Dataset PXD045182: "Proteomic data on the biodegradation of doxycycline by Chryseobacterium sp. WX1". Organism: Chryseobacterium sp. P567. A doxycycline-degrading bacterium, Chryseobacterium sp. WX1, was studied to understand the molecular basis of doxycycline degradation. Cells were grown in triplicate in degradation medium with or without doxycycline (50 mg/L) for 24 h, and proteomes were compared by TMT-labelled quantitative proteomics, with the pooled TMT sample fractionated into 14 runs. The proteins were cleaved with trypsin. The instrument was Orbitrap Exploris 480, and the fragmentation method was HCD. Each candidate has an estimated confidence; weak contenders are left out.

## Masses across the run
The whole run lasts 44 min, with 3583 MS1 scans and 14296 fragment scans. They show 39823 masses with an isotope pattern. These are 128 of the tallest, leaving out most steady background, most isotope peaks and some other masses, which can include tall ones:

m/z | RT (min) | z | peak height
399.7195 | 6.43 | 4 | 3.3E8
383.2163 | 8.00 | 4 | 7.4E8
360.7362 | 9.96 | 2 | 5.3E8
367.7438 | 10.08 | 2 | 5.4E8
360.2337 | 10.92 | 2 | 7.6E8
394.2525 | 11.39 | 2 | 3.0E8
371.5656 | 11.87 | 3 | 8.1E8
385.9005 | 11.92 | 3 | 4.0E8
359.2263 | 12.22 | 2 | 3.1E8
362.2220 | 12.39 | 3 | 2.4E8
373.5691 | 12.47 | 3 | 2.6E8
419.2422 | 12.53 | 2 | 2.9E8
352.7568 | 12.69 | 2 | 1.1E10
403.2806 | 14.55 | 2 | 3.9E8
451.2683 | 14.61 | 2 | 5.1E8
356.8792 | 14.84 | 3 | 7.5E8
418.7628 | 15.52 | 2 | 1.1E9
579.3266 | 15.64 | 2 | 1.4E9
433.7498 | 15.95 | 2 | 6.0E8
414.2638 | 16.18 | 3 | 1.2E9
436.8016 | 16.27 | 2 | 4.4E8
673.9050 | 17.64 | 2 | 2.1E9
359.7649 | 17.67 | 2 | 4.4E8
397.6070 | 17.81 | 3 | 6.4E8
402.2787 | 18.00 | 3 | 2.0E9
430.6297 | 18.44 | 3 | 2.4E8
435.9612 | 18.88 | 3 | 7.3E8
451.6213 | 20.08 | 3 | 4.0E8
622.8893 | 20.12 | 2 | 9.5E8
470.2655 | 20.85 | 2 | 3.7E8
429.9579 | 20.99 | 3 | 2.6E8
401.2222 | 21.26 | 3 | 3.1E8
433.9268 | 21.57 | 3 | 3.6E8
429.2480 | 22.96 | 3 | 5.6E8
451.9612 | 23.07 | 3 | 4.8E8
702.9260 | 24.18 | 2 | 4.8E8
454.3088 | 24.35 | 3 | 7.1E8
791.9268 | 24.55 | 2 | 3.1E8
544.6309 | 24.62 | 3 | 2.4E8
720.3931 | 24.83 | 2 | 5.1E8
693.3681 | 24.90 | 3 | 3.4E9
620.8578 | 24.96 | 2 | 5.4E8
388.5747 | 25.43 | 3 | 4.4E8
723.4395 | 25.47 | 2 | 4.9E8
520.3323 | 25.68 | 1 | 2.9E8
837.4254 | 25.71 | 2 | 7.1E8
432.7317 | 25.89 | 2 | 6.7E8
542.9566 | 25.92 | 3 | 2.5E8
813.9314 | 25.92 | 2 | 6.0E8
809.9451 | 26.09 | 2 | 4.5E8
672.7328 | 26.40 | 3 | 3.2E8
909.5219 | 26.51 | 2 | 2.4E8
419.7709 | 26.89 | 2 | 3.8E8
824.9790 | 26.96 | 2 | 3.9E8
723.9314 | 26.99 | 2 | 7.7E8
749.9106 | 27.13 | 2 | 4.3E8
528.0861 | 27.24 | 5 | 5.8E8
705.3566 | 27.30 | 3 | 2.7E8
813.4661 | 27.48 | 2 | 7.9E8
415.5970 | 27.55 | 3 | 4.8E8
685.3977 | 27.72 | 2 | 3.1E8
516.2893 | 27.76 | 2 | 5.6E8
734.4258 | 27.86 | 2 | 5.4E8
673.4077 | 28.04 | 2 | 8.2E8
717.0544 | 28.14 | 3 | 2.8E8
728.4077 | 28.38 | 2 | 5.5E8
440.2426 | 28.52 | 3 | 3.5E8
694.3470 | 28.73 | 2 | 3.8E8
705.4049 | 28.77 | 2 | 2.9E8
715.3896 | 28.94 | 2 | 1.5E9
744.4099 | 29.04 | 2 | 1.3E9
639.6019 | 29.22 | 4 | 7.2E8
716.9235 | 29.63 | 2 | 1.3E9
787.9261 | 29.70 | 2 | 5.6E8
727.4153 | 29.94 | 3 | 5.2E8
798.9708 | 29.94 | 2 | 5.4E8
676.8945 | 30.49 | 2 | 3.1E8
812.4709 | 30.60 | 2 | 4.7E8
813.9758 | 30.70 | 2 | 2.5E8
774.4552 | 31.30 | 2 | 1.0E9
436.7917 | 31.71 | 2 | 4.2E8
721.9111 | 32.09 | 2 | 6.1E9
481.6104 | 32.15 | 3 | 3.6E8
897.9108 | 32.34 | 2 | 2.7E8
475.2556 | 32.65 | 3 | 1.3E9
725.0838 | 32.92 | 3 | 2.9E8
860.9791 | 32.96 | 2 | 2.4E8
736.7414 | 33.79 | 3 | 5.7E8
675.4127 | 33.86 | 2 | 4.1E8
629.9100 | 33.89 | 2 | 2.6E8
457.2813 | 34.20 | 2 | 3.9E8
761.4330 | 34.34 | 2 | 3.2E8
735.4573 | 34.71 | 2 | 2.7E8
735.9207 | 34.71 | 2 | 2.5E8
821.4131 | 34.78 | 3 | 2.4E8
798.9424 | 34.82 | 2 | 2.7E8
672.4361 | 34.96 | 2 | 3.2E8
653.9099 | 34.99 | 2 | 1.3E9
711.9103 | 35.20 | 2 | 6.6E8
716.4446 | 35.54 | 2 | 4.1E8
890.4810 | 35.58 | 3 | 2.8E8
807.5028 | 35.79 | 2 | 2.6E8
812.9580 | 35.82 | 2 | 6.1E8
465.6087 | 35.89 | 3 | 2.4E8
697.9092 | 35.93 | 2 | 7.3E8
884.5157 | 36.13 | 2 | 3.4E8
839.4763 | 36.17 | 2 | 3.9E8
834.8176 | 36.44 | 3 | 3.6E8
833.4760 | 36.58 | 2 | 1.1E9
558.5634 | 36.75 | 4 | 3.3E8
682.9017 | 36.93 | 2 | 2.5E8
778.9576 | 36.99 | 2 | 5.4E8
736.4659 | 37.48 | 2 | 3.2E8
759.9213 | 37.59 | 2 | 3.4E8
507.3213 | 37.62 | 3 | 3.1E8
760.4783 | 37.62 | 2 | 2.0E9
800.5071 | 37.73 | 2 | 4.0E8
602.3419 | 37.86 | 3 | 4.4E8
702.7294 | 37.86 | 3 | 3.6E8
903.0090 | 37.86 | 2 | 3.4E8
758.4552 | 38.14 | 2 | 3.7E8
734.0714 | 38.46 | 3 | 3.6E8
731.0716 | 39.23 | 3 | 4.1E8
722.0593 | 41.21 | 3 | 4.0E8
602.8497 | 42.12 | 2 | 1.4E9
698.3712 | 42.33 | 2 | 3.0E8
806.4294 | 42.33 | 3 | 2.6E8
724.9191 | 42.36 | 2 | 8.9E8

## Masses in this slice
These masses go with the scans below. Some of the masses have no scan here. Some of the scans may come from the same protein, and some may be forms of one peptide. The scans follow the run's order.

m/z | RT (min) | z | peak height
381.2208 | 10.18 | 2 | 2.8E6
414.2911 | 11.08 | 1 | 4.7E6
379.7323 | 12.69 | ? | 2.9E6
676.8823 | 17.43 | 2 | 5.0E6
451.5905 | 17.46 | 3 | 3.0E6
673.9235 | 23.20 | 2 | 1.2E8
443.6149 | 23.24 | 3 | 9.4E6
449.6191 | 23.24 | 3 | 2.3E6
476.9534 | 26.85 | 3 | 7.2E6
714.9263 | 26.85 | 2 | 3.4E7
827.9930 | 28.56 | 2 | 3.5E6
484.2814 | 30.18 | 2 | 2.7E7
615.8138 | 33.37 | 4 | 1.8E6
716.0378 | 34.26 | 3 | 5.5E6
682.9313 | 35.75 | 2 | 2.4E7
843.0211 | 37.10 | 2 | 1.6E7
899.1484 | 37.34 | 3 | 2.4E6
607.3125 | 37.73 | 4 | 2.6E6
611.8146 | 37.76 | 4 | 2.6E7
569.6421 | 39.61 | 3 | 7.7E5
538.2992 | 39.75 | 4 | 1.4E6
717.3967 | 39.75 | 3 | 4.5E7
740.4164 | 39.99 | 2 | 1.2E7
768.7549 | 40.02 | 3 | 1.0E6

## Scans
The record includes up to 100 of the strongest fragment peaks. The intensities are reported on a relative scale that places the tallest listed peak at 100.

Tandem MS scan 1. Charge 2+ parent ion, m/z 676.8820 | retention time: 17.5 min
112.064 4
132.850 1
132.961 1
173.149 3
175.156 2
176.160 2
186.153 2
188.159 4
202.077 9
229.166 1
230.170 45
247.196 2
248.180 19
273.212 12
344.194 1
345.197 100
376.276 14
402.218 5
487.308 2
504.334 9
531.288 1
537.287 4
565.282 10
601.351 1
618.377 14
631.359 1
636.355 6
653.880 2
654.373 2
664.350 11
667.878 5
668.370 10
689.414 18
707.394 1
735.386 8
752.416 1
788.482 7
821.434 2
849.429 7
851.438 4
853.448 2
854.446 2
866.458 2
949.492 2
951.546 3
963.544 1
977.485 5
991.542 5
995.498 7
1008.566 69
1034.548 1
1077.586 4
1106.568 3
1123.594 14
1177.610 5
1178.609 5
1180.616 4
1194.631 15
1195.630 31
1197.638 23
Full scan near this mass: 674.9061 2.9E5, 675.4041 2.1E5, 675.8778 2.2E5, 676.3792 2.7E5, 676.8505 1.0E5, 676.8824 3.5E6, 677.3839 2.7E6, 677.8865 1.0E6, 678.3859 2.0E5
Proposed sequence: (+229.16)-N(+0.98)GYVANQK(+229.16) (0.99)
From: M23ase beta-sheet core domain-containing protein (EU348_16550, A0A411DQR3, Chryseobacterium indologenes)
Labelled peaks:
230.170,whole tag
345.197,b1+
376.276,y1+
402.218,b2+
487.308,y2-NH3+
504.334,y2+
537.287,a3+
565.282,b3+
601.351,y3-NH3+
618.377,y3+
636.355,a4+
664.350,b4+
667.878,precursor-H2O++
668.370,precursor-NH3++
689.414,y4+
707.394,a5+
735.386,b5+
788.482,y5+
821.434,a6+
849.429,b6+
949.492,a7+
951.546,y6+
977.485,b7+
991.542,y7-NH3+
1008.566,y7+

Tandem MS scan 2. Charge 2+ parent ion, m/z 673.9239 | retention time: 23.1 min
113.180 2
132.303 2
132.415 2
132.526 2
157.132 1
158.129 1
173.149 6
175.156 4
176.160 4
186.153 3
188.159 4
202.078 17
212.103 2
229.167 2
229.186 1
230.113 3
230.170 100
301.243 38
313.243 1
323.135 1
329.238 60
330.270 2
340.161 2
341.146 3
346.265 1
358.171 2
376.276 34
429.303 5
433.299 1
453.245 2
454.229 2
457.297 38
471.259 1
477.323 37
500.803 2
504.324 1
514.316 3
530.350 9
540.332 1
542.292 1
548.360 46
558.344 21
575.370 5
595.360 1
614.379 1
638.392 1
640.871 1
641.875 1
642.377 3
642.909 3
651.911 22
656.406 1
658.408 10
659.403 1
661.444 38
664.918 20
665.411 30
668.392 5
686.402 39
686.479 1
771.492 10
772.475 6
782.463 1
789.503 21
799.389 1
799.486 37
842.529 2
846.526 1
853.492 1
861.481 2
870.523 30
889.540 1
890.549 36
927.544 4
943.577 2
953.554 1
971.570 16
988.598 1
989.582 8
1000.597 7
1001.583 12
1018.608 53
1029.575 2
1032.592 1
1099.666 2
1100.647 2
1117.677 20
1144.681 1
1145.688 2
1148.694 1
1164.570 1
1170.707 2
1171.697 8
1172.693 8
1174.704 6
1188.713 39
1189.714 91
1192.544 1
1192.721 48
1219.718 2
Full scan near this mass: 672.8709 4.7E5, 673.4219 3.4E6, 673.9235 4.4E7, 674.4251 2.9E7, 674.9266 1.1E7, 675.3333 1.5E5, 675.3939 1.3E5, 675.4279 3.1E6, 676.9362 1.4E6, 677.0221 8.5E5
Proposed sequence: (+229.16)-VQTQLATK(+229.16) (0.99)
From: LysM peptidoglycan-binding domain-containing protein (EU348_17210, A0A411DU55, Chryseobacterium indologenes)
Labelled peaks:
212.103,internal-QT-H2O
230.113,internal-QT
230.170,whole tag
301.243,a1+
329.238,b1+
340.161,internal-QTQ-H2O
358.171,internal-QTQ
376.276,y1+
429.303,a2+
457.297,b2+
471.259,internal-QTQL
477.323,y2+
500.803,y7-H2O++
530.350,a3+
540.332,b3-H2O+
548.360,y3+
558.344,b3+
658.408,a4+
661.444,y4+
664.918,precursor-H2O++
665.411,precursor-NH3++
668.392,b4-H2O+
686.402,b4+
771.492,y5-H2O+
772.475,y5-NH3+
782.463,b5-NH3+
789.503,y5+
799.486,b5+
842.529,a6+
853.492,b6-NH3+
870.523,b6+
890.549,y6+
943.577,a7+
953.554,b7-H2O+
971.570,b7+
1000.597,y7-H2O+
1001.583,y7-NH3+
1018.608,y7+

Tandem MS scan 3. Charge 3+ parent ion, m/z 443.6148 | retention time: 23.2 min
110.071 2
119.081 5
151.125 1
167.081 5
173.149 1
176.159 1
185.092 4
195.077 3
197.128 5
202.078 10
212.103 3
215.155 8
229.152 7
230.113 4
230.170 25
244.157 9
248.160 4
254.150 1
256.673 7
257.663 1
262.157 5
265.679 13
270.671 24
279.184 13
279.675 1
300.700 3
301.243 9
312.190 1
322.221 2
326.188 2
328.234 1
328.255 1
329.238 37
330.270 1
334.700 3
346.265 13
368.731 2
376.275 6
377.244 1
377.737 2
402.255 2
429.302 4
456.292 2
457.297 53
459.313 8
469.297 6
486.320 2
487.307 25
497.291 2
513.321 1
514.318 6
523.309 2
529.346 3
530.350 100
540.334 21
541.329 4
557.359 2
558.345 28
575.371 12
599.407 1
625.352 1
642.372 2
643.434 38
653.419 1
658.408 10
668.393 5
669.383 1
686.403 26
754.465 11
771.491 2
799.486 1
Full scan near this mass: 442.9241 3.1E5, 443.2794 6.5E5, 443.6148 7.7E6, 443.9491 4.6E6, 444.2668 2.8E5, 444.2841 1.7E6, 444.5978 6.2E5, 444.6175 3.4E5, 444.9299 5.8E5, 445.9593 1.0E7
Against scan 2, this peptide measures about 18.01 Da lighter. The peaks in common include scan 2's b1+, b2+, b3+, b4+, b5+ and y1+. Shifted by that mass: that scan's y2+ to 459.313, y3+ to 530.350, y4+ to 643.434, y5+ to 771.491.
Proposed sequence: (+229.16)-VQTQLAT(-18.01)K(+229.16) (0.90)
From: LysM peptidoglycan-binding domain-containing protein (EU348_17210, A0A411DU55, Chryseobacterium indologenes)
Labelled peaks:
212.103,internal-QT-H2O
230.113,internal-QT
230.170,whole tag
256.673,y3-H2O++
265.679,y3++
301.243,a1+
322.221,y4++
329.238,b1+
376.275,y1+
377.244,y5-H2O++
377.737,y5-NH3++
429.302,a2+
457.297,b2+
459.313,y2+
513.321,y3-NH3+
530.350,y3+
540.334,b3-H2O+
558.345,b3+
643.434,y4+
658.408,a4+
668.393,b4-H2O+
669.383,b4-NH3+
686.403,b4+
754.465,y5-NH3+
771.491,y5+
799.486,b5+

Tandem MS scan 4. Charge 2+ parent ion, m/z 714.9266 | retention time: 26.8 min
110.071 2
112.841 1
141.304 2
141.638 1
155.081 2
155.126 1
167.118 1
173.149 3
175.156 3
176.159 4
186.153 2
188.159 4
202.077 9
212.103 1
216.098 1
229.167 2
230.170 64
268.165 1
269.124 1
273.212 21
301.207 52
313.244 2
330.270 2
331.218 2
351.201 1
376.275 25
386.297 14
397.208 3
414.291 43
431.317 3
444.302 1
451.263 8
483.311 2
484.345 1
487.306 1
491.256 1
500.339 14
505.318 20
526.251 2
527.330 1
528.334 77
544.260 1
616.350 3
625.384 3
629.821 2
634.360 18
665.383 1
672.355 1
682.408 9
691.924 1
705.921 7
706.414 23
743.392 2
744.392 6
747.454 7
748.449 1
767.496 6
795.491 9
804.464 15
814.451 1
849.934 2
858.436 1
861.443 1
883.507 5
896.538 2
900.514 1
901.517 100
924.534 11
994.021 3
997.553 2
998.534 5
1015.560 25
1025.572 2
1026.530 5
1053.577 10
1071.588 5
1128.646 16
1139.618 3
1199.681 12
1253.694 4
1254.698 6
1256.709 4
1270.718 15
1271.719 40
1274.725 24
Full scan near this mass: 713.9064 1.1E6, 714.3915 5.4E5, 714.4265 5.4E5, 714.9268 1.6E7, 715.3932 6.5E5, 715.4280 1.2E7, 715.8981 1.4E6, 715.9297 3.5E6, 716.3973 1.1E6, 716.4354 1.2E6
Proposed sequence: (+229.16)-ALNPGLEEK(+229.16) (0.99)
From: LysM peptidoglycan-binding domain-containing protein (EU348_17210, A0A411DU55, Chryseobacterium indologenes)
Labelled peaks:
155.081,internal-PG
212.103,internal-NP
230.170,whole tag
268.165,internal-PGL
269.124,internal-NPG
273.212,a1+
301.207,b1+
376.275,y1+
386.297,a2+
397.208,internal-PGLE
414.291,b2+
451.263,y6++
487.306,y2-H2O+
500.339,a3+
505.318,y2+
526.251,internal-PGLEE
528.334,b3+
616.350,y3-H2O+
625.384,b4+
634.360,y3+
665.383,b5-NH3+
682.408,b5+
705.921,precursor-H2O++
706.414,precursor-NH3++
767.496,a6+
795.491,b6+
804.464,y5+
883.507,y6-H2O+
896.538,a7+
901.517,y6+
924.534,b7+
997.553,y7-H2O+
998.534,y7-NH3+
1015.560,y7+
1053.577,b8+
1128.646,y8+

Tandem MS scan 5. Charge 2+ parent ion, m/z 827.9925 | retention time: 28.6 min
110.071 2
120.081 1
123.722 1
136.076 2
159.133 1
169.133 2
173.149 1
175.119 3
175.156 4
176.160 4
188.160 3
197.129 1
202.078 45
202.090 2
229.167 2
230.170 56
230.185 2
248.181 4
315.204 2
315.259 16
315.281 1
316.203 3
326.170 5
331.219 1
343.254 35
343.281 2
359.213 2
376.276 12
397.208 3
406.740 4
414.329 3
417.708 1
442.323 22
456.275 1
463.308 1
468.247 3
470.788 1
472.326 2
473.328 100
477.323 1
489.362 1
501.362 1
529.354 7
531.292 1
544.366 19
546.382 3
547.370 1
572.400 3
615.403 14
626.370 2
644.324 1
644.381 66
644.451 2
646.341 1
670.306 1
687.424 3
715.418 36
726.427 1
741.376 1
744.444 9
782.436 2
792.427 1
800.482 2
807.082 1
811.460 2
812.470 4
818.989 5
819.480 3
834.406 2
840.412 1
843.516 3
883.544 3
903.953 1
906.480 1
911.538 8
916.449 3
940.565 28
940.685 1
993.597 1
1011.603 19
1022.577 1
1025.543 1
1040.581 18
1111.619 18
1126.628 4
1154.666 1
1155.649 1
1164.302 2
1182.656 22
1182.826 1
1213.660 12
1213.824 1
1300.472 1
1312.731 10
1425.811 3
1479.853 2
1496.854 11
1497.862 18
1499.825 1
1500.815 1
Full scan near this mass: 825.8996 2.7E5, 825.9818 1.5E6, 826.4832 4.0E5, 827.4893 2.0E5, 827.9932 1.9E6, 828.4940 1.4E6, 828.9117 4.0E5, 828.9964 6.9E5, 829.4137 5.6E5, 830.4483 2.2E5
Proposed sequence: (+229.16)-IVSDAPVEAAPK(+229.16) (0.99)
From: Large ribosomal subunit protein bL9 (rplI, A0A411DL22, Chryseobacterium indologenes)
Labelled peaks:
169.133,internal-PV-CO
197.129,internal-PV
230.170,whole tag
315.259,a1+
326.170,internal-PVE
343.254,b1+
376.276,y1+
397.208,internal-APVE
414.329,a2+
442.323,b2+
468.247,internal-PVEAA
470.788,y7++
473.328,y2+
501.362,a3+
529.354,b3+
544.366,y3+
615.403,y4+
626.370,b4-H2O+
644.381,b4+
687.424,a5+
715.418,b5+
726.427,y5-H2O+
744.444,y5+
812.470,b6+
818.989,precursor-H2O++
819.480,precursor-NH3++
843.516,y6+
883.544,a7+
911.538,b7+
940.565,y7+
993.597,y8-H2O+
1011.603,y8+
1022.577,b8-H2O+
1040.581,b8+
1111.619,b9+
1126.628,y9+
1154.666,a10+
1182.656,b10+
1213.660,y10+
1312.731,y11+

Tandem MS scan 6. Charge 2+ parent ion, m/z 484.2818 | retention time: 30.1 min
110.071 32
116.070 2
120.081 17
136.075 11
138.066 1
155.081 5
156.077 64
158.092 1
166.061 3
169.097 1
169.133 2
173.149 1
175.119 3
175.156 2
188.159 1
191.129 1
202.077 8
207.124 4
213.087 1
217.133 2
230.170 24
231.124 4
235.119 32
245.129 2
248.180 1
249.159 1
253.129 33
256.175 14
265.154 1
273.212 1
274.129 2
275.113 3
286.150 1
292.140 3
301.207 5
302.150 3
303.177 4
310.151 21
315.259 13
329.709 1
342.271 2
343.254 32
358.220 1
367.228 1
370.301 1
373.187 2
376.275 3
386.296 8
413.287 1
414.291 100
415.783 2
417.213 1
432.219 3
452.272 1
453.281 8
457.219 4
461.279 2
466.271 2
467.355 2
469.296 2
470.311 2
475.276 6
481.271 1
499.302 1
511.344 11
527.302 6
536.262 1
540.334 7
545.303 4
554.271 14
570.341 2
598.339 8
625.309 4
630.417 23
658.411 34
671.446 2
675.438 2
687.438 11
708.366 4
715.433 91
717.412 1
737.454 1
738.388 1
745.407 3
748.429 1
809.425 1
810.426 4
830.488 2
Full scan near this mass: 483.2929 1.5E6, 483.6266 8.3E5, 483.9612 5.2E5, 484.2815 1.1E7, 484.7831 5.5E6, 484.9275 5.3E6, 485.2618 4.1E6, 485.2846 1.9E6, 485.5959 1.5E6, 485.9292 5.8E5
Proposed sequence: (+229.16)-LAPFGPH (0.99)
From: Single-stranded-DNA-specific exonuclease RecJ (recJ, A0A1Z3W7H8, Chryseobacterium indologenes)
Labelled peaks:
110.071,H immonium
120.081,F immonium
138.066,y1-H2O+
155.081,internal-GP
156.077,y1+
169.097,internal-AP
217.133,internal-PF-CO
230.170,whole tag
235.119,y2-H2O+
245.129,internal-PF
253.129,y2+
292.140,y3-H2O+
302.150,internal-PFG
310.151,y3+
315.259,a1+
343.254,b1+
373.187,internal-APFG
386.296,a2+
414.291,b2+
457.219,y4+
475.276,precursor-H2O++
511.344,b3+
554.271,y5+
625.309,y6+
630.417,a4+
658.411,b4+
687.438,a5+
715.433,b5+

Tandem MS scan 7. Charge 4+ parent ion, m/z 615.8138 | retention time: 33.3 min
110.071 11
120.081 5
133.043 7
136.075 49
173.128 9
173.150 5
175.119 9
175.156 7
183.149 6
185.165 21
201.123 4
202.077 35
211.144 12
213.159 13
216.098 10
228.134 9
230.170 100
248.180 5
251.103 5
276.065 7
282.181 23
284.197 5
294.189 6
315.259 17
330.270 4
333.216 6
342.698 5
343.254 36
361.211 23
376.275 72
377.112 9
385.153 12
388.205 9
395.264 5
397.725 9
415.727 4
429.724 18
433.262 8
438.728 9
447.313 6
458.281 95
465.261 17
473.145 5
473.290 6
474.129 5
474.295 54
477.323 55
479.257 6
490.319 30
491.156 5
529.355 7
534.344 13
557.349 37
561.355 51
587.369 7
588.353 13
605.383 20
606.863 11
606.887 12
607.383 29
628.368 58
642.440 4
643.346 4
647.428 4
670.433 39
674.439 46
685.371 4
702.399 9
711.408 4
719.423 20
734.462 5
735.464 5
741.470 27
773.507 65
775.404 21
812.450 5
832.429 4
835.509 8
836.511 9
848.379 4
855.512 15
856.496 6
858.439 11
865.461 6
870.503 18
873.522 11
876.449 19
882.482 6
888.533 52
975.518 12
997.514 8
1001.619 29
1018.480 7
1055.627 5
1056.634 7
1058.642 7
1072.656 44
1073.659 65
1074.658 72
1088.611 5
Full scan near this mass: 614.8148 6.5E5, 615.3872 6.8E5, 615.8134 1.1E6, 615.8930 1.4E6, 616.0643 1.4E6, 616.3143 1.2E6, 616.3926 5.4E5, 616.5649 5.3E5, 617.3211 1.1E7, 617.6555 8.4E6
Proposed sequence: (+229.16)-MLPGM(+15.99)TVINTC(+57.02)DYNQTK(+229.16) (0.99)
From: Transketolase family protein (EU348_15275, A0A411DQ10, Chryseobacterium indologenes)
Labelled peaks:
133.043,C(cam) immonium
136.075,Y immonium
230.170,whole tag
294.189,y3-H2O++
333.216,a1+
361.211,b1+
376.275,y1+
377.112,internal-TC(+57.02)D
474.295,b2+
477.323,y2+
491.156,internal-NTC(+57.02)D
587.369,y3-H2O+
588.353,y3-NH3+
605.383,y3+
628.368,b4+
702.399,y4-NH3+
711.408,b5-CH4SO+
719.423,y4+
775.404,b5+
812.450,b6-CH4SO+
858.439,b6-H2O+
865.461,y5-NH3+
876.449,b6+
882.482,y5+
975.518,b7+
997.514,y6+
1088.611,b8+

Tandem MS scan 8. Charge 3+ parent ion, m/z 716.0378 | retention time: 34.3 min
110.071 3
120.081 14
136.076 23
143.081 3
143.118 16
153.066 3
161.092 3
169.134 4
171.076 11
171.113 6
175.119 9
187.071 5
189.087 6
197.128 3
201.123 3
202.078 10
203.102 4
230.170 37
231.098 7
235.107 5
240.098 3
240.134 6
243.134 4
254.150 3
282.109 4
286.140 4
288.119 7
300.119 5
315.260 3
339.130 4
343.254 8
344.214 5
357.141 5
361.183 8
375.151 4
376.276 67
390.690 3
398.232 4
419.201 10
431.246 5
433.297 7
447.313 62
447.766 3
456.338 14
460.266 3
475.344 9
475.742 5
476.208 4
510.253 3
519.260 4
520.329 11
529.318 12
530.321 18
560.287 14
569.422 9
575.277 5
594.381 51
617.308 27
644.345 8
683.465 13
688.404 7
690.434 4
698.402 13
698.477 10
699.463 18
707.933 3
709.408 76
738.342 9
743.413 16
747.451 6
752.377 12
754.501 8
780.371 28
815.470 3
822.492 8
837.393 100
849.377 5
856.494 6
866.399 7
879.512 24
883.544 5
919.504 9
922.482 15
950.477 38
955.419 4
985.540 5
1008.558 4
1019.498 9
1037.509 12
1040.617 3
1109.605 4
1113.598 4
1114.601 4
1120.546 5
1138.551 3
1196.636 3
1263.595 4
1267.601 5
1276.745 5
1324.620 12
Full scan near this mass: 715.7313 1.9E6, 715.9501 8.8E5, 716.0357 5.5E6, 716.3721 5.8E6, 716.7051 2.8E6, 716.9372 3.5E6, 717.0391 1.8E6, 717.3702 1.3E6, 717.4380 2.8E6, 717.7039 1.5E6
Proposed sequence: (+229.16)-NSEGYGISTEGIDFAK(+229.16) (0.99)
From: Single-stranded-DNA-specific exonuclease RecJ (recJ, A0A1Z3W7H8, Chryseobacterium indologenes)
Labelled peaks:
120.081,F immonium
136.076,Y immonium
143.118,internal-GI-CO
161.092,internal-ST-CO
171.076,internal-ST-H2O
171.113,internal-GI
187.071,internal-EG
189.087,internal-ST
201.123,internal-IS
203.102,internal-TE-CO
230.170,whole tag
231.098,internal-TE
286.140,internal-GID
288.119,internal-TEG
344.214,b1+
375.151,internal-STEG
376.276,y1+
431.246,b2+
447.313,y2+
560.287,b3+
594.381,y3+
617.308,b4+
709.408,y4+
752.377,a5+
780.371,b5+
822.492,y5+
837.393,b6+
879.512,y6+
922.482,a7+
950.477,b7+
1008.558,y7+
1019.498,b8-H2O+
1037.509,b8+
1109.605,y8+
1120.546,b9-H2O+
1138.551,b9+
1196.636,y9+
1267.601,b10+
1324.620,b11+

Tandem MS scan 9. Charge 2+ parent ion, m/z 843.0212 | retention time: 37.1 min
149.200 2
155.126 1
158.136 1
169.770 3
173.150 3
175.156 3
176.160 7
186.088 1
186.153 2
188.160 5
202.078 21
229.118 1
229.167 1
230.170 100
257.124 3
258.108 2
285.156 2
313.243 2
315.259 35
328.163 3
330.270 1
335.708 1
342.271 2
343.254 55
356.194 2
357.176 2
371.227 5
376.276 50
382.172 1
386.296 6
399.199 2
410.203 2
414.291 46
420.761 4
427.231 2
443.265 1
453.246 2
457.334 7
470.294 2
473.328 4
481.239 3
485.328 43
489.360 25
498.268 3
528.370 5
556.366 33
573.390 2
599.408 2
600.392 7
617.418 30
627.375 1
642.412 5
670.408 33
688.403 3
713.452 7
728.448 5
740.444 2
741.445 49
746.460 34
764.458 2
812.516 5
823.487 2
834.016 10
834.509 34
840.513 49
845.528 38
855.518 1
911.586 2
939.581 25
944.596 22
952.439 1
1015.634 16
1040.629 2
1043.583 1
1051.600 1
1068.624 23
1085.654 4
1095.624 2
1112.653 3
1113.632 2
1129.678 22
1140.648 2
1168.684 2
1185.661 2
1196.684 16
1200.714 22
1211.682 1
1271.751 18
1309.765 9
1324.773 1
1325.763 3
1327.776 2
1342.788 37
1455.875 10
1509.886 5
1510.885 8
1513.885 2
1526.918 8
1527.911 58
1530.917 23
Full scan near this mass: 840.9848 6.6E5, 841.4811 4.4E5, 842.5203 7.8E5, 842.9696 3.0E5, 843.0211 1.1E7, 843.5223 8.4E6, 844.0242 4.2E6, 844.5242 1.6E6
Proposed sequence: (+229.16)-IAAANAVVEQLK(+229.16) (0.99)
From: Large ribosomal subunit protein bL9 (rplI, A0A411DL22, Chryseobacterium indologenes)
Labelled peaks:
186.088,internal-AN
229.118,internal-VE
230.170,whole tag
257.124,internal-AAN
258.108,internal-EQ
285.156,internal-NAV
315.259,a1+
328.163,internal-AAAN
343.254,b1+
356.194,internal-ANAV
357.176,internal-VEQ
376.276,y1+
386.296,a2+
414.291,b2+
457.334,a3+
485.328,b3+
489.360,y2+
528.370,a4+
556.366,b4+
599.408,y3-H2O+
600.392,y3-NH3+
617.418,y3+
627.375,y10-H2O++
642.412,a5+
670.408,b5+
713.452,a6+
728.448,y4-H2O+
741.445,b6+
746.460,y4+
812.516,a7+
823.487,b7-NH3+
834.016,precursor-H2O++
834.509,precursor-NH3++
840.513,b7+
845.528,y5+
911.586,a8+
939.581,b8+
944.596,y6+
1015.634,y7+
1040.629,a9+
1051.600,b9-NH3+
1068.624,b9+
1112.653,y8-NH3+
1129.678,y8+
1168.684,a10+
1196.684,b10+
1200.714,y9+
1271.751,y10+
1309.765,b11+
1324.773,y11-H2O+
1325.763,y11-NH3+
1342.788,y11+

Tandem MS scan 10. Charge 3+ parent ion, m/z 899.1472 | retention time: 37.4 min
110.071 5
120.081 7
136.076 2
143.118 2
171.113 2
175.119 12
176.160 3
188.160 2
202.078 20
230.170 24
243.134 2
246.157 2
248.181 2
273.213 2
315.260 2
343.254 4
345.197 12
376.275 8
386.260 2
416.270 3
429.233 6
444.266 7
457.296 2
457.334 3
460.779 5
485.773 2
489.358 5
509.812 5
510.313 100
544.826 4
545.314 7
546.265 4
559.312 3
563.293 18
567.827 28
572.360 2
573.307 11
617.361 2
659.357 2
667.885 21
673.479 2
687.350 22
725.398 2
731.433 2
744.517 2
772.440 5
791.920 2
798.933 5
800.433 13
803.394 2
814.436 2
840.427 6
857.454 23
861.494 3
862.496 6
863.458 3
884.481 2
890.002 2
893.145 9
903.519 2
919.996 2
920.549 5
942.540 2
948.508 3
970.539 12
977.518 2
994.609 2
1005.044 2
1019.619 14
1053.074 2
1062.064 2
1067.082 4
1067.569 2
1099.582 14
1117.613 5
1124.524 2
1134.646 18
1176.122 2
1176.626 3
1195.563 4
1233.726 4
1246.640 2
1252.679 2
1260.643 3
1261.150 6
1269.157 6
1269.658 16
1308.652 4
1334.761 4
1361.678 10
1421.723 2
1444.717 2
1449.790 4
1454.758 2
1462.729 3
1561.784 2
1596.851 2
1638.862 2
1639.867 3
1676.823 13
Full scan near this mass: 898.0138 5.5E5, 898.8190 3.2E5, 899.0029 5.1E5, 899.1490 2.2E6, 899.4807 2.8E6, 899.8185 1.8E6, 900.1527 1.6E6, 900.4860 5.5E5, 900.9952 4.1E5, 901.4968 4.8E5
Proposed sequence: (+229.16)-DVENLGLEFDTVN(+0.98)VK(+229.16)PGYAR (0.99)
From: Large ribosomal subunit protein bL9 (rplI, A0A411DL22, Chryseobacterium indologenes)
Labelled peaks:
120.081,F immonium
136.076,Y immonium
143.118,internal-LG-CO
171.113,internal-LG
175.119,y1+
230.170,whole tag
243.134,internal-LE
246.157,y2+
345.197,b1+
416.270,a2+
444.266,b2+
457.334,internal-VK(+229.16)
460.779,y6++
510.313,y7++
545.314,a3+
546.265,y5-NH3+
559.312,y8-NH3++
563.293,y5+
567.827,y8++
572.360,internal-N(+0.98)VK(+229.16)
573.307,b3+
617.361,y9++
659.357,a4+
667.885,y10++
687.350,b4+
725.398,y11++
772.440,a5+
798.933,y12++
800.433,b5+
840.427,b6-NH3+
857.454,b6+
863.458,y13++
893.145,precursor-H2O+++
903.519,y6-NH3+
919.996,y14++
920.549,y6+
942.540,a7+
948.508,y15++
970.539,b7+
1005.044,y16++
1019.619,y7+
1053.074,y17-H2O++
1062.064,y17++
1067.082,b15++
1099.582,b8+
1117.613,y8-NH3+
1134.646,y8+
1176.122,y19++
1176.626,y19++ iso1
1246.640,b9+
1334.761,y10+
1361.678,b10+
1444.717,b11-H2O+
1449.790,y11+
1462.729,b11+
1561.784,b12+
1596.851,y12+
1676.823,b13+

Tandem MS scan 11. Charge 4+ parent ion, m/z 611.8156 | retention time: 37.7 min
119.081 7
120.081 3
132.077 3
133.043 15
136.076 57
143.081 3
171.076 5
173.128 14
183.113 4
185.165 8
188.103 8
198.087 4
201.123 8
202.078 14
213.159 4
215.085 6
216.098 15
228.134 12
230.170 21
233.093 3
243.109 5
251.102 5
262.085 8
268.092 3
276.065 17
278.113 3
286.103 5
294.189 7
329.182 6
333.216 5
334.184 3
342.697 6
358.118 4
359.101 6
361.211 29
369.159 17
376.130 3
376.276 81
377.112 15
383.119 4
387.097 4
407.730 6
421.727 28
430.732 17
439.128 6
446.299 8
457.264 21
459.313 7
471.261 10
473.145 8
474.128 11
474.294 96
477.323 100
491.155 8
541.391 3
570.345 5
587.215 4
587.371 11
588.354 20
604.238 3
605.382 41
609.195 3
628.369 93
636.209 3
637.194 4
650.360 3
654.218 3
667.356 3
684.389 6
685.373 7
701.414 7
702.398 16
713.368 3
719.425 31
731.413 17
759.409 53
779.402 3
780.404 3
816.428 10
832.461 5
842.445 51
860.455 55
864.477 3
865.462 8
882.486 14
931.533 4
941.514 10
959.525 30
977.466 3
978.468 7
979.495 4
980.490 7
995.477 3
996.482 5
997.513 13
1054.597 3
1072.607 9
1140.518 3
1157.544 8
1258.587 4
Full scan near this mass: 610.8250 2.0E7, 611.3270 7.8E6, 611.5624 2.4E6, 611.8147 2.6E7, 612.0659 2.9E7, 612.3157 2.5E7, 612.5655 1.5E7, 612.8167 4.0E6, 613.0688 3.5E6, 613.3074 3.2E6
Compared with scan 7, this peptide measures about 15.99 Da lighter. The peaks in common include scan 7's b2+, b4+, y1+, y2+, y3+, y4+, y5+ and y6+. Shifted by that mass: that scan's b5+ to 759.409, b6+ to 860.455, b7+ to 959.525, b8+ to 1072.607.
Proposed sequence: (+229.16)-MLPGMTVINTC(+57.02)DYNQTK(+229.16) (0.99)
From: Transketolase family protein (EU348_15275, A0A411DQ10, Chryseobacterium indologenes)
Labelled peaks:
133.043,C(cam) immonium
136.076,Y immonium
173.128,internal-TV-CO
183.113,internal-TV-H2O
185.165,internal-VI-CO
188.103,internal-NT-CO
198.087,internal-NT-H2O
201.123,internal-TV
213.159,internal-VI
215.085,internal-MT-H2O
216.098,internal-NT
228.134,internal-IN
230.170,whole tag
233.093,internal-MT
243.109,internal-NQ
262.085,internal-TC(+57.02)
276.065,internal-C(+57.02)D
278.113,internal-YN
294.189,y3-H2O++
329.182,internal-INT
333.216,a1+
358.118,internal-NTC(+57.02)-H2O
359.101,internal-TC(+57.02)D-H2O
361.211,b1+
376.130,internal-NTC(+57.02)
376.276,y1+
377.112,internal-TC(+57.02)D
439.128,internal-C(+57.02)DY
446.299,a2+
459.313,y2-H2O+
474.294,b2+
477.323,y2+
491.155,internal-NTC(+57.02)D
587.371,y3-H2O+
588.354,y3-NH3+
605.382,y3+
628.369,b4+
701.414,y4-H2O+
702.398,y4-NH3+
719.425,y4+
731.413,a5+
759.409,b5+
832.461,a6+
842.445,b6-H2O+
860.455,b6+
864.477,y5-H2O+
865.462,y5-NH3+
882.486,y5+
931.533,a7+
941.514,b7-H2O+
959.525,b7+
977.466,y15-NH3++
979.495,y6-H2O+
980.490,y6-NH3+
997.513,y6+
1054.597,b8-H2O+
1072.607,b8+
1140.518,y7-NH3+
1157.544,y7+
1258.587,y8+

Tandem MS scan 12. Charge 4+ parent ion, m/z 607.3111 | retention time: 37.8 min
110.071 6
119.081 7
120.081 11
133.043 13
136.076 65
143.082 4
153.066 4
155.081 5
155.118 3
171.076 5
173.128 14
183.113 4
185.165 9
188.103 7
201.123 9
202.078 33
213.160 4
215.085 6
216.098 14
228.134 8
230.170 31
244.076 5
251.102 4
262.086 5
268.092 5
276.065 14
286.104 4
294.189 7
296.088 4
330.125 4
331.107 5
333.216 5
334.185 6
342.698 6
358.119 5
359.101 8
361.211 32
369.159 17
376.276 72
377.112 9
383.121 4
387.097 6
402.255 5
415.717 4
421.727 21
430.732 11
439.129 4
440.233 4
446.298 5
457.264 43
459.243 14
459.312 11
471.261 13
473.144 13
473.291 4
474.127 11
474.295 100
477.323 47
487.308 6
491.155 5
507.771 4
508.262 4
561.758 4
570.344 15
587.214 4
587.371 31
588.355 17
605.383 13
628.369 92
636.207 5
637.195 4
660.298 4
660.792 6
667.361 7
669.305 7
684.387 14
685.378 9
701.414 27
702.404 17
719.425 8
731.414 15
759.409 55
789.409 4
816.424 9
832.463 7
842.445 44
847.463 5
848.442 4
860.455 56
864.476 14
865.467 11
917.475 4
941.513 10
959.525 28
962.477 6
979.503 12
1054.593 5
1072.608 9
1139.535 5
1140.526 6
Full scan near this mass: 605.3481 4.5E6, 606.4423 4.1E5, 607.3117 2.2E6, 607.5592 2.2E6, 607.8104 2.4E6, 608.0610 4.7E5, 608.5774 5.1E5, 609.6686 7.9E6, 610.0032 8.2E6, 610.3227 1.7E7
Proposed sequence: no confident match

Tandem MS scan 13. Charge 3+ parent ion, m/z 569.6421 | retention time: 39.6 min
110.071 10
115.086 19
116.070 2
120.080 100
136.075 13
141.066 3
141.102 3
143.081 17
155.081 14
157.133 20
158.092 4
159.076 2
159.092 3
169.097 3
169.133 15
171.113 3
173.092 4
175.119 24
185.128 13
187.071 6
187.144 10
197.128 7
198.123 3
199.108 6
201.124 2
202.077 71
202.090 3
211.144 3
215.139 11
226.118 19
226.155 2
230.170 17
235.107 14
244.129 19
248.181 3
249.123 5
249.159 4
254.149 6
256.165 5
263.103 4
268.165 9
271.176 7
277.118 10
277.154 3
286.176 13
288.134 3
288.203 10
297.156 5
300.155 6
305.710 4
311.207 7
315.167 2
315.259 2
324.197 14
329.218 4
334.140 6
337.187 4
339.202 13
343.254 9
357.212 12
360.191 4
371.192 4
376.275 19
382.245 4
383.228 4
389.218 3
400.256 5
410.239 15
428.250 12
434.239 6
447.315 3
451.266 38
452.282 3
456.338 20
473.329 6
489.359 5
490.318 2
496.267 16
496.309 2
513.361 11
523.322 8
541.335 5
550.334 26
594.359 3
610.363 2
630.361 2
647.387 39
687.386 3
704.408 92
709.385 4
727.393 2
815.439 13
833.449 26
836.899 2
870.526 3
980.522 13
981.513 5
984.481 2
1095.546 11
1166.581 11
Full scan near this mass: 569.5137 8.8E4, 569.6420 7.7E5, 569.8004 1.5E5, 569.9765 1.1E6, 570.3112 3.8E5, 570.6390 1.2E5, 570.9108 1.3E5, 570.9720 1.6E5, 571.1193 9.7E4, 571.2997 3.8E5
Proposed sequence: AATLAIADFEGPVYLR (0.50); alternatively AATIAIADFEGPVYLR (0.50)
From: Transketolase family protein (EU348_15275, A0A411DQ10, Chryseobacterium indologenes)
Labelled peaks, taking the likeliest candidate:
115.086,a2+
120.080,F immonium
136.075,Y immonium
143.081,b2+
155.081,internal-GP
157.133,internal-LA-CO
158.092,y1-NH3+
159.076,internal-AD-CO
169.133,internal-PV-CO
173.092,internal-AT
175.119,y1+
185.128,internal-LA
187.071,internal-AD
187.144,internal-TL-CO
197.128,internal-PV
215.139,internal-TL
226.118,b3-H2O+
235.107,internal-DF-CO
244.129,b3+
249.123,internal-FE-CO
249.159,internal-YL-CO
254.149,internal-GPV
256.165,internal-AIA
263.103,internal-DF
268.165,internal-ATL-H2O
271.176,y2-NH3+
277.118,internal-FE
277.154,internal-YL
286.176,internal-ATL
288.203,y2+
300.155,internal-IAD
324.197,y5++
329.218,a4+
334.140,internal-ADF
339.202,b4-H2O+
357.212,b4+
360.191,internal-PVY
371.192,internal-AIAD
400.256,a5+
410.239,b5-H2O+
428.250,b5+
434.239,y3-NH3+
451.266,y3+
523.322,b6-H2O+
541.335,b6+
550.334,y4+
594.359,b7-H2O+
630.361,y5-NH3+
647.387,y5+
687.386,y6-NH3+
704.408,y6+
709.385,b8-H2O+
727.393,b8+
815.439,y7-H2O+
833.449,y7+
980.522,y8+
1095.546,y9+
1166.581,y10+

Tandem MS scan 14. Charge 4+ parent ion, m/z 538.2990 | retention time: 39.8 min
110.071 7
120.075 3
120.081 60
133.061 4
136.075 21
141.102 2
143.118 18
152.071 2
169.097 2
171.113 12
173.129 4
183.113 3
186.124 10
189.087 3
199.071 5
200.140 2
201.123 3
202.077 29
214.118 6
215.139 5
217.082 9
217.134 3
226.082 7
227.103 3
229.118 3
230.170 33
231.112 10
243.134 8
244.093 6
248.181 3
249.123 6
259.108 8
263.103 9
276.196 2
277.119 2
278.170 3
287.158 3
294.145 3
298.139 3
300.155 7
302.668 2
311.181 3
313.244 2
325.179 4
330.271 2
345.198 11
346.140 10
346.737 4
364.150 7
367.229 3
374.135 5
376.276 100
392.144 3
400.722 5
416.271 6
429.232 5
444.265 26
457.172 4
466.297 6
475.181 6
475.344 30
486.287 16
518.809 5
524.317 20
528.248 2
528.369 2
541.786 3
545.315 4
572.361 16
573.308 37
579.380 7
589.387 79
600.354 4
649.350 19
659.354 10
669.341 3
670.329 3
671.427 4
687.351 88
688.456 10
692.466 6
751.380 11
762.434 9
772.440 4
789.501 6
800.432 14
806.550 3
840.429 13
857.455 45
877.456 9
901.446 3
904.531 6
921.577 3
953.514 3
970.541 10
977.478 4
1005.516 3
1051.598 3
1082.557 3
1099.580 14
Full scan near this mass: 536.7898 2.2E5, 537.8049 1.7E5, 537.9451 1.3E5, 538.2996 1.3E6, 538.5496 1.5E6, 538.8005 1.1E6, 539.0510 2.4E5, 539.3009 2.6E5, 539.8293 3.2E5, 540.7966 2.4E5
Compared with scan 10, the neutral mass is about 545.25 Da lighter. Shared peaks include scan 10's b1+, b2+, b3+, b4+, b5+, b6+, b7+ and b8+. Shifted by that mass: scan 10's y8+ to 589.387 (y3+ here), y10+ to 789.501 (y5+ here), y11+ to 904.531 (y6+ here), y12+ to 1051.598 (y7+ here).
Proposed sequence: (+229.16)-DVENLGLEFDTVNVK(+229.16) (0.99)
From: Large ribosomal subunit protein bL9 (rplI, A0A411DL22, Chryseobacterium indologenes)
Labelled peaks:
120.081,F immonium
143.118,internal-LG-CO
171.113,internal-LG
173.129,internal-TV-CO
183.113,internal-TV-H2O
186.124,internal-VN-CO
189.087,internal-DT-CO
199.071,internal-DT-H2O
201.123,internal-TV
214.118,internal-VN
215.139,internal-LE-CO
217.082,internal-DT
226.082,internal-EN-H2O
229.118,internal-VE
230.170,whole tag
243.134,internal-LE
244.093,internal-EN
249.123,internal-EF-CO
259.108,internal-EF-H2O
263.103,internal-FD
277.119,internal-EF
300.155,internal-GLE
345.198,b1+
346.140,internal-FDT-H2O
364.150,internal-FDT
374.135,internal-EFD-H2O
376.276,y1+
392.144,internal-EFD
416.271,a2+
444.265,b2+
475.344,y2+
545.315,a3+
572.361,y3-NH3+
573.308,b3+
589.387,y3+
659.354,a4+
669.341,b4-H2O+
670.329,b4-NH3+
671.427,y4-NH3+
687.351,b4+
688.456,y4+
772.440,a5+
789.501,y5+
800.432,b5+
840.429,b6-NH3+
857.455,b6+
904.531,y6+
953.514,b7-NH3+
970.541,b7+
1051.598,y7+
1082.557,b8-NH3+
1099.580,b8+

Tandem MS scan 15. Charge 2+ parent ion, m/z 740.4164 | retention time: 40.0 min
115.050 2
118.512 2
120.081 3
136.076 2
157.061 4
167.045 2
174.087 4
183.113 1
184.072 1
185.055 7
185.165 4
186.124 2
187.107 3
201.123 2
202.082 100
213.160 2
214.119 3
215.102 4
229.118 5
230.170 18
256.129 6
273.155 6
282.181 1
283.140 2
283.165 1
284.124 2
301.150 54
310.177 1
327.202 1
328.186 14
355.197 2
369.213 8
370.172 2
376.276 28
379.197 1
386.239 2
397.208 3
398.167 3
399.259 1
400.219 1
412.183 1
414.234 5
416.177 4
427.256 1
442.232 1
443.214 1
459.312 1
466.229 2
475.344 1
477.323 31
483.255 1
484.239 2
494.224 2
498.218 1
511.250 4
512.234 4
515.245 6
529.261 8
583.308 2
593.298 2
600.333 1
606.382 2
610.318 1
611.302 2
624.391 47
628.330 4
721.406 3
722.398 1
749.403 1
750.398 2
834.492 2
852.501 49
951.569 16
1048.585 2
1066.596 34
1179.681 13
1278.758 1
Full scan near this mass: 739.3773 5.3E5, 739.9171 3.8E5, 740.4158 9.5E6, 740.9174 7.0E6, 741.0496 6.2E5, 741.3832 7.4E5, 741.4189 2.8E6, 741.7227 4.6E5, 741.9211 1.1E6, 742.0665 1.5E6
Proposed sequence: SNVIDVLDFTK(+229.16) (0.99)
From: LysM peptidoglycan-binding domain-containing protein (EU348_17210, A0A411DU55, Chryseobacterium indologenes)
Labelled peaks:
120.081,F immonium
174.087,a2+
184.072,b2-H2O+
185.055,b2-NH3+
185.165,internal-VI-CO
186.124,internal-NV-CO
187.107,internal-DV-CO
201.123,internal-ID-CO
202.082,b2+
213.160,internal-VI
214.119,internal-NV
215.102,internal-DV
229.118,internal-ID
230.170,whole tag
273.155,a3+
283.140,b3-H2O+
284.124,b3-NH3+
301.150,b3+
327.202,internal-NVI
328.186,internal-VID
376.276,y1+
386.239,a4+
397.208,b4-NH3+
414.234,b4+
427.256,internal-VIDV
442.232,internal-NVID
443.214,internal-DVLD
459.312,y2-H2O+
477.323,y2+
511.250,b5-H2O+
512.234,b5-NH3+
529.261,b5+
600.333,a6+
606.382,y3-H2O+
610.318,b6-H2O+
611.302,b6-NH3+
624.391,y3+
628.330,b6+
721.406,y4-H2O+
722.398,y4-NH3+
834.492,y5-H2O+
852.501,y5+
951.569,y6+
1048.585,y7-H2O+
1066.596,y7+
1179.681,y8+
1278.758,y9+

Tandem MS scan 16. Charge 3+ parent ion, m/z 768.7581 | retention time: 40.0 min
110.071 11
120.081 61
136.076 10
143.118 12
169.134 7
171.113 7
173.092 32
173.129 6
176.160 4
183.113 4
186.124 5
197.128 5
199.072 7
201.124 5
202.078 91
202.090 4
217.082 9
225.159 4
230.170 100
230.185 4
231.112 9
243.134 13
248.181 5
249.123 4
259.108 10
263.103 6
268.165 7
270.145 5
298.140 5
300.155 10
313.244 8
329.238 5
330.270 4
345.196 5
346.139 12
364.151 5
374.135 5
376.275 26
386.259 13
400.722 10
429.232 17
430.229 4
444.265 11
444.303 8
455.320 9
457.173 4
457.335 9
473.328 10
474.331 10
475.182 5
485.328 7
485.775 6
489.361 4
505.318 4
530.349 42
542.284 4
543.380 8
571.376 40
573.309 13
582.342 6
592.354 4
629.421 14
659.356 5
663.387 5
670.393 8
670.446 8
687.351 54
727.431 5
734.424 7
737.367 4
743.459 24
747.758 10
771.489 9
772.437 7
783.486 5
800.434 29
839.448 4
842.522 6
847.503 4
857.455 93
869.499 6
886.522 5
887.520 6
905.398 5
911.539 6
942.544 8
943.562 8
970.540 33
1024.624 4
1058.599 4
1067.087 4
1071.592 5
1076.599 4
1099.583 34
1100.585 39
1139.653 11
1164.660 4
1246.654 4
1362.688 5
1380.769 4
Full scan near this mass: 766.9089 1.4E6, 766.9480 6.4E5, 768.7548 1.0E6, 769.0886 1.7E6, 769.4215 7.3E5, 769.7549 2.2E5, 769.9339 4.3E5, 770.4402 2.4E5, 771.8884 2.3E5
Relative to scan 14, this peptide measures about 154.09 Da heavier. Recurring here: that scan's b1+, b2+, b3+, b4+, b5+, b6+, b7+ and b8+. Shifted by that mass: that scan's y1+ to 530.349 (y3+ here), y2+ to 629.421 (y4+ here), y3+ to 743.459 (y5+ here), y4+ to 842.522 (y6+ here), y6+ to 1058.599 (y8+ here).
Proposed sequence: (+229.16)-DVENLGLEFDTVNVK(+229.16)PG (0.90)
From: Large ribosomal subunit protein bL9 (rplI, A0A411DL22, Chryseobacterium indologenes)
Labelled peaks:
120.081,F immonium
173.092,y2+
230.170,whole tag
300.155,internal-GLE
345.196,b1+
346.139,internal-FDT-H2O
364.151,internal-FDT
444.265,b2+
530.349,y3+
571.376,internal-NVK(+229.16)
573.309,b3+
629.421,y4+
659.356,a4+
670.446,internal-VNVK(+229.16)
687.351,b4+
743.459,y5+
772.437,a5+
800.434,b5+
839.448,b6-H2O+
842.522,y6+
857.455,b6+
942.544,a7+
970.540,b7+
1058.599,y8+
1071.592,a8+
1099.583,b8+
1100.585,b8+ iso1
1246.654,b9+

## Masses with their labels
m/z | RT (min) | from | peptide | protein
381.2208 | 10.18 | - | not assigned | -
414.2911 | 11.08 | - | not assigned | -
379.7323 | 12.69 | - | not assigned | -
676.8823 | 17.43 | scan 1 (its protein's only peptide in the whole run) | (+229.16)-N(+0.98)GYVANQK(+229.16) | M23ase beta-sheet core domain-containing protein (A0A411DQR3) (rests on one peptide)
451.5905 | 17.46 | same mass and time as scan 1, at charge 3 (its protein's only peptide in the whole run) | (+229.16)-N(+0.98)GYVANQK(+229.16) | M23ase beta-sheet core domain-containing protein (A0A411DQR3) (rests on one peptide)
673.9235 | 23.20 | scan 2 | (+229.16)-VQTQLATK(+229.16) | LysM peptidoglycan-binding domain-containing protein (A0A411DU55)
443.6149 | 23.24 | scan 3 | (+229.16)-VQTQLAT(-18.01)K(+229.16) | LysM peptidoglycan-binding domain-containing protein (A0A411DU55)
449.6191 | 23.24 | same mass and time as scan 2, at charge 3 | (+229.16)-VQTQLATK(+229.16) | LysM peptidoglycan-binding domain-containing protein (A0A411DU55)
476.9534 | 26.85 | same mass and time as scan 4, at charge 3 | (+229.16)-ALNPGLEEK(+229.16) | LysM peptidoglycan-binding domain-containing protein (A0A411DU55)
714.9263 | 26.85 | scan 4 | (+229.16)-ALNPGLEEK(+229.16) | LysM peptidoglycan-binding domain-containing protein (A0A411DU55)
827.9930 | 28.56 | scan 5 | (+229.16)-IVSDAPVEAAPK(+229.16) | rplI
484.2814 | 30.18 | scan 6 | (+229.16)-LAPFGPH | recJ
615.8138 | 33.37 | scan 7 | (+229.16)-MLPGM(+15.99)TVINTC(+57.02)DYNQTK(+229.16) | Transketolase family protein (A0A411DQ10)
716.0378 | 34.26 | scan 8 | (+229.16)-NSEGYGISTEGIDFAK(+229.16) | recJ
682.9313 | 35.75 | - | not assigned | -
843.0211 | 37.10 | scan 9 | (+229.16)-IAAANAVVEQLK(+229.16) | rplI
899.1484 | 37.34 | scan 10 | (+229.16)-DVENLGLEFDTVN(+0.98)VK(+229.16)PGYAR | rplI
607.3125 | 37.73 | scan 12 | not assigned | -
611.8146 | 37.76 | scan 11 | (+229.16)-MLPGMTVINTC(+57.02)DYNQTK(+229.16) | Transketolase family protein (A0A411DQ10)
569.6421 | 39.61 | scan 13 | AATLAIADFEGPVYLR (I or L uncertain) | Transketolase family protein (A0A411DQ10)
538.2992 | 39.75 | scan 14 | (+229.16)-DVENLGLEFDTVNVK(+229.16) | rplI
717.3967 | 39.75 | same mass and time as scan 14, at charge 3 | (+229.16)-DVENLGLEFDTVNVK(+229.16) | rplI
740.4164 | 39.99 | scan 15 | SNVIDVLDFTK(+229.16) | LysM peptidoglycan-binding domain-containing protein (A0A411DU55)
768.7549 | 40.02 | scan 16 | (+229.16)-DVENLGLEFDTVNVK(+229.16)PG | rplI

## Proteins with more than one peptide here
- Scans 2, 3, 4 and 15: 3 peptides of LysM peptidoglycan-binding domain-containing protein (EU348_17210, A0A411DU55, Chryseobacterium indologenes). These scans cover residues 197-205, 390-400 and 612-619 of its 643 residues.
- Scans 5, 9, 10, 14 and 16: 5 peptides of Large ribosomal subunit protein bL9 (rplI, A0A411DL22, Chryseobacterium indologenes). These scans cover residues 8-27, 62-73 and 145-156 of its 165 residues.
- Scans 6 and 8: 2 peptides of Single-stranded-DNA-specific exonuclease RecJ (recJ, A0A1Z3W7H8, Chryseobacterium indologenes). These scans cover residues 119-134 and 477-483 of its 570 residues.
- Scans 7, 11 and 13: 2 peptides of Transketolase family protein (EU348_15275, A0A411DQ10, Chryseobacterium indologenes). These scans cover residues 134-166 of its 314 residues.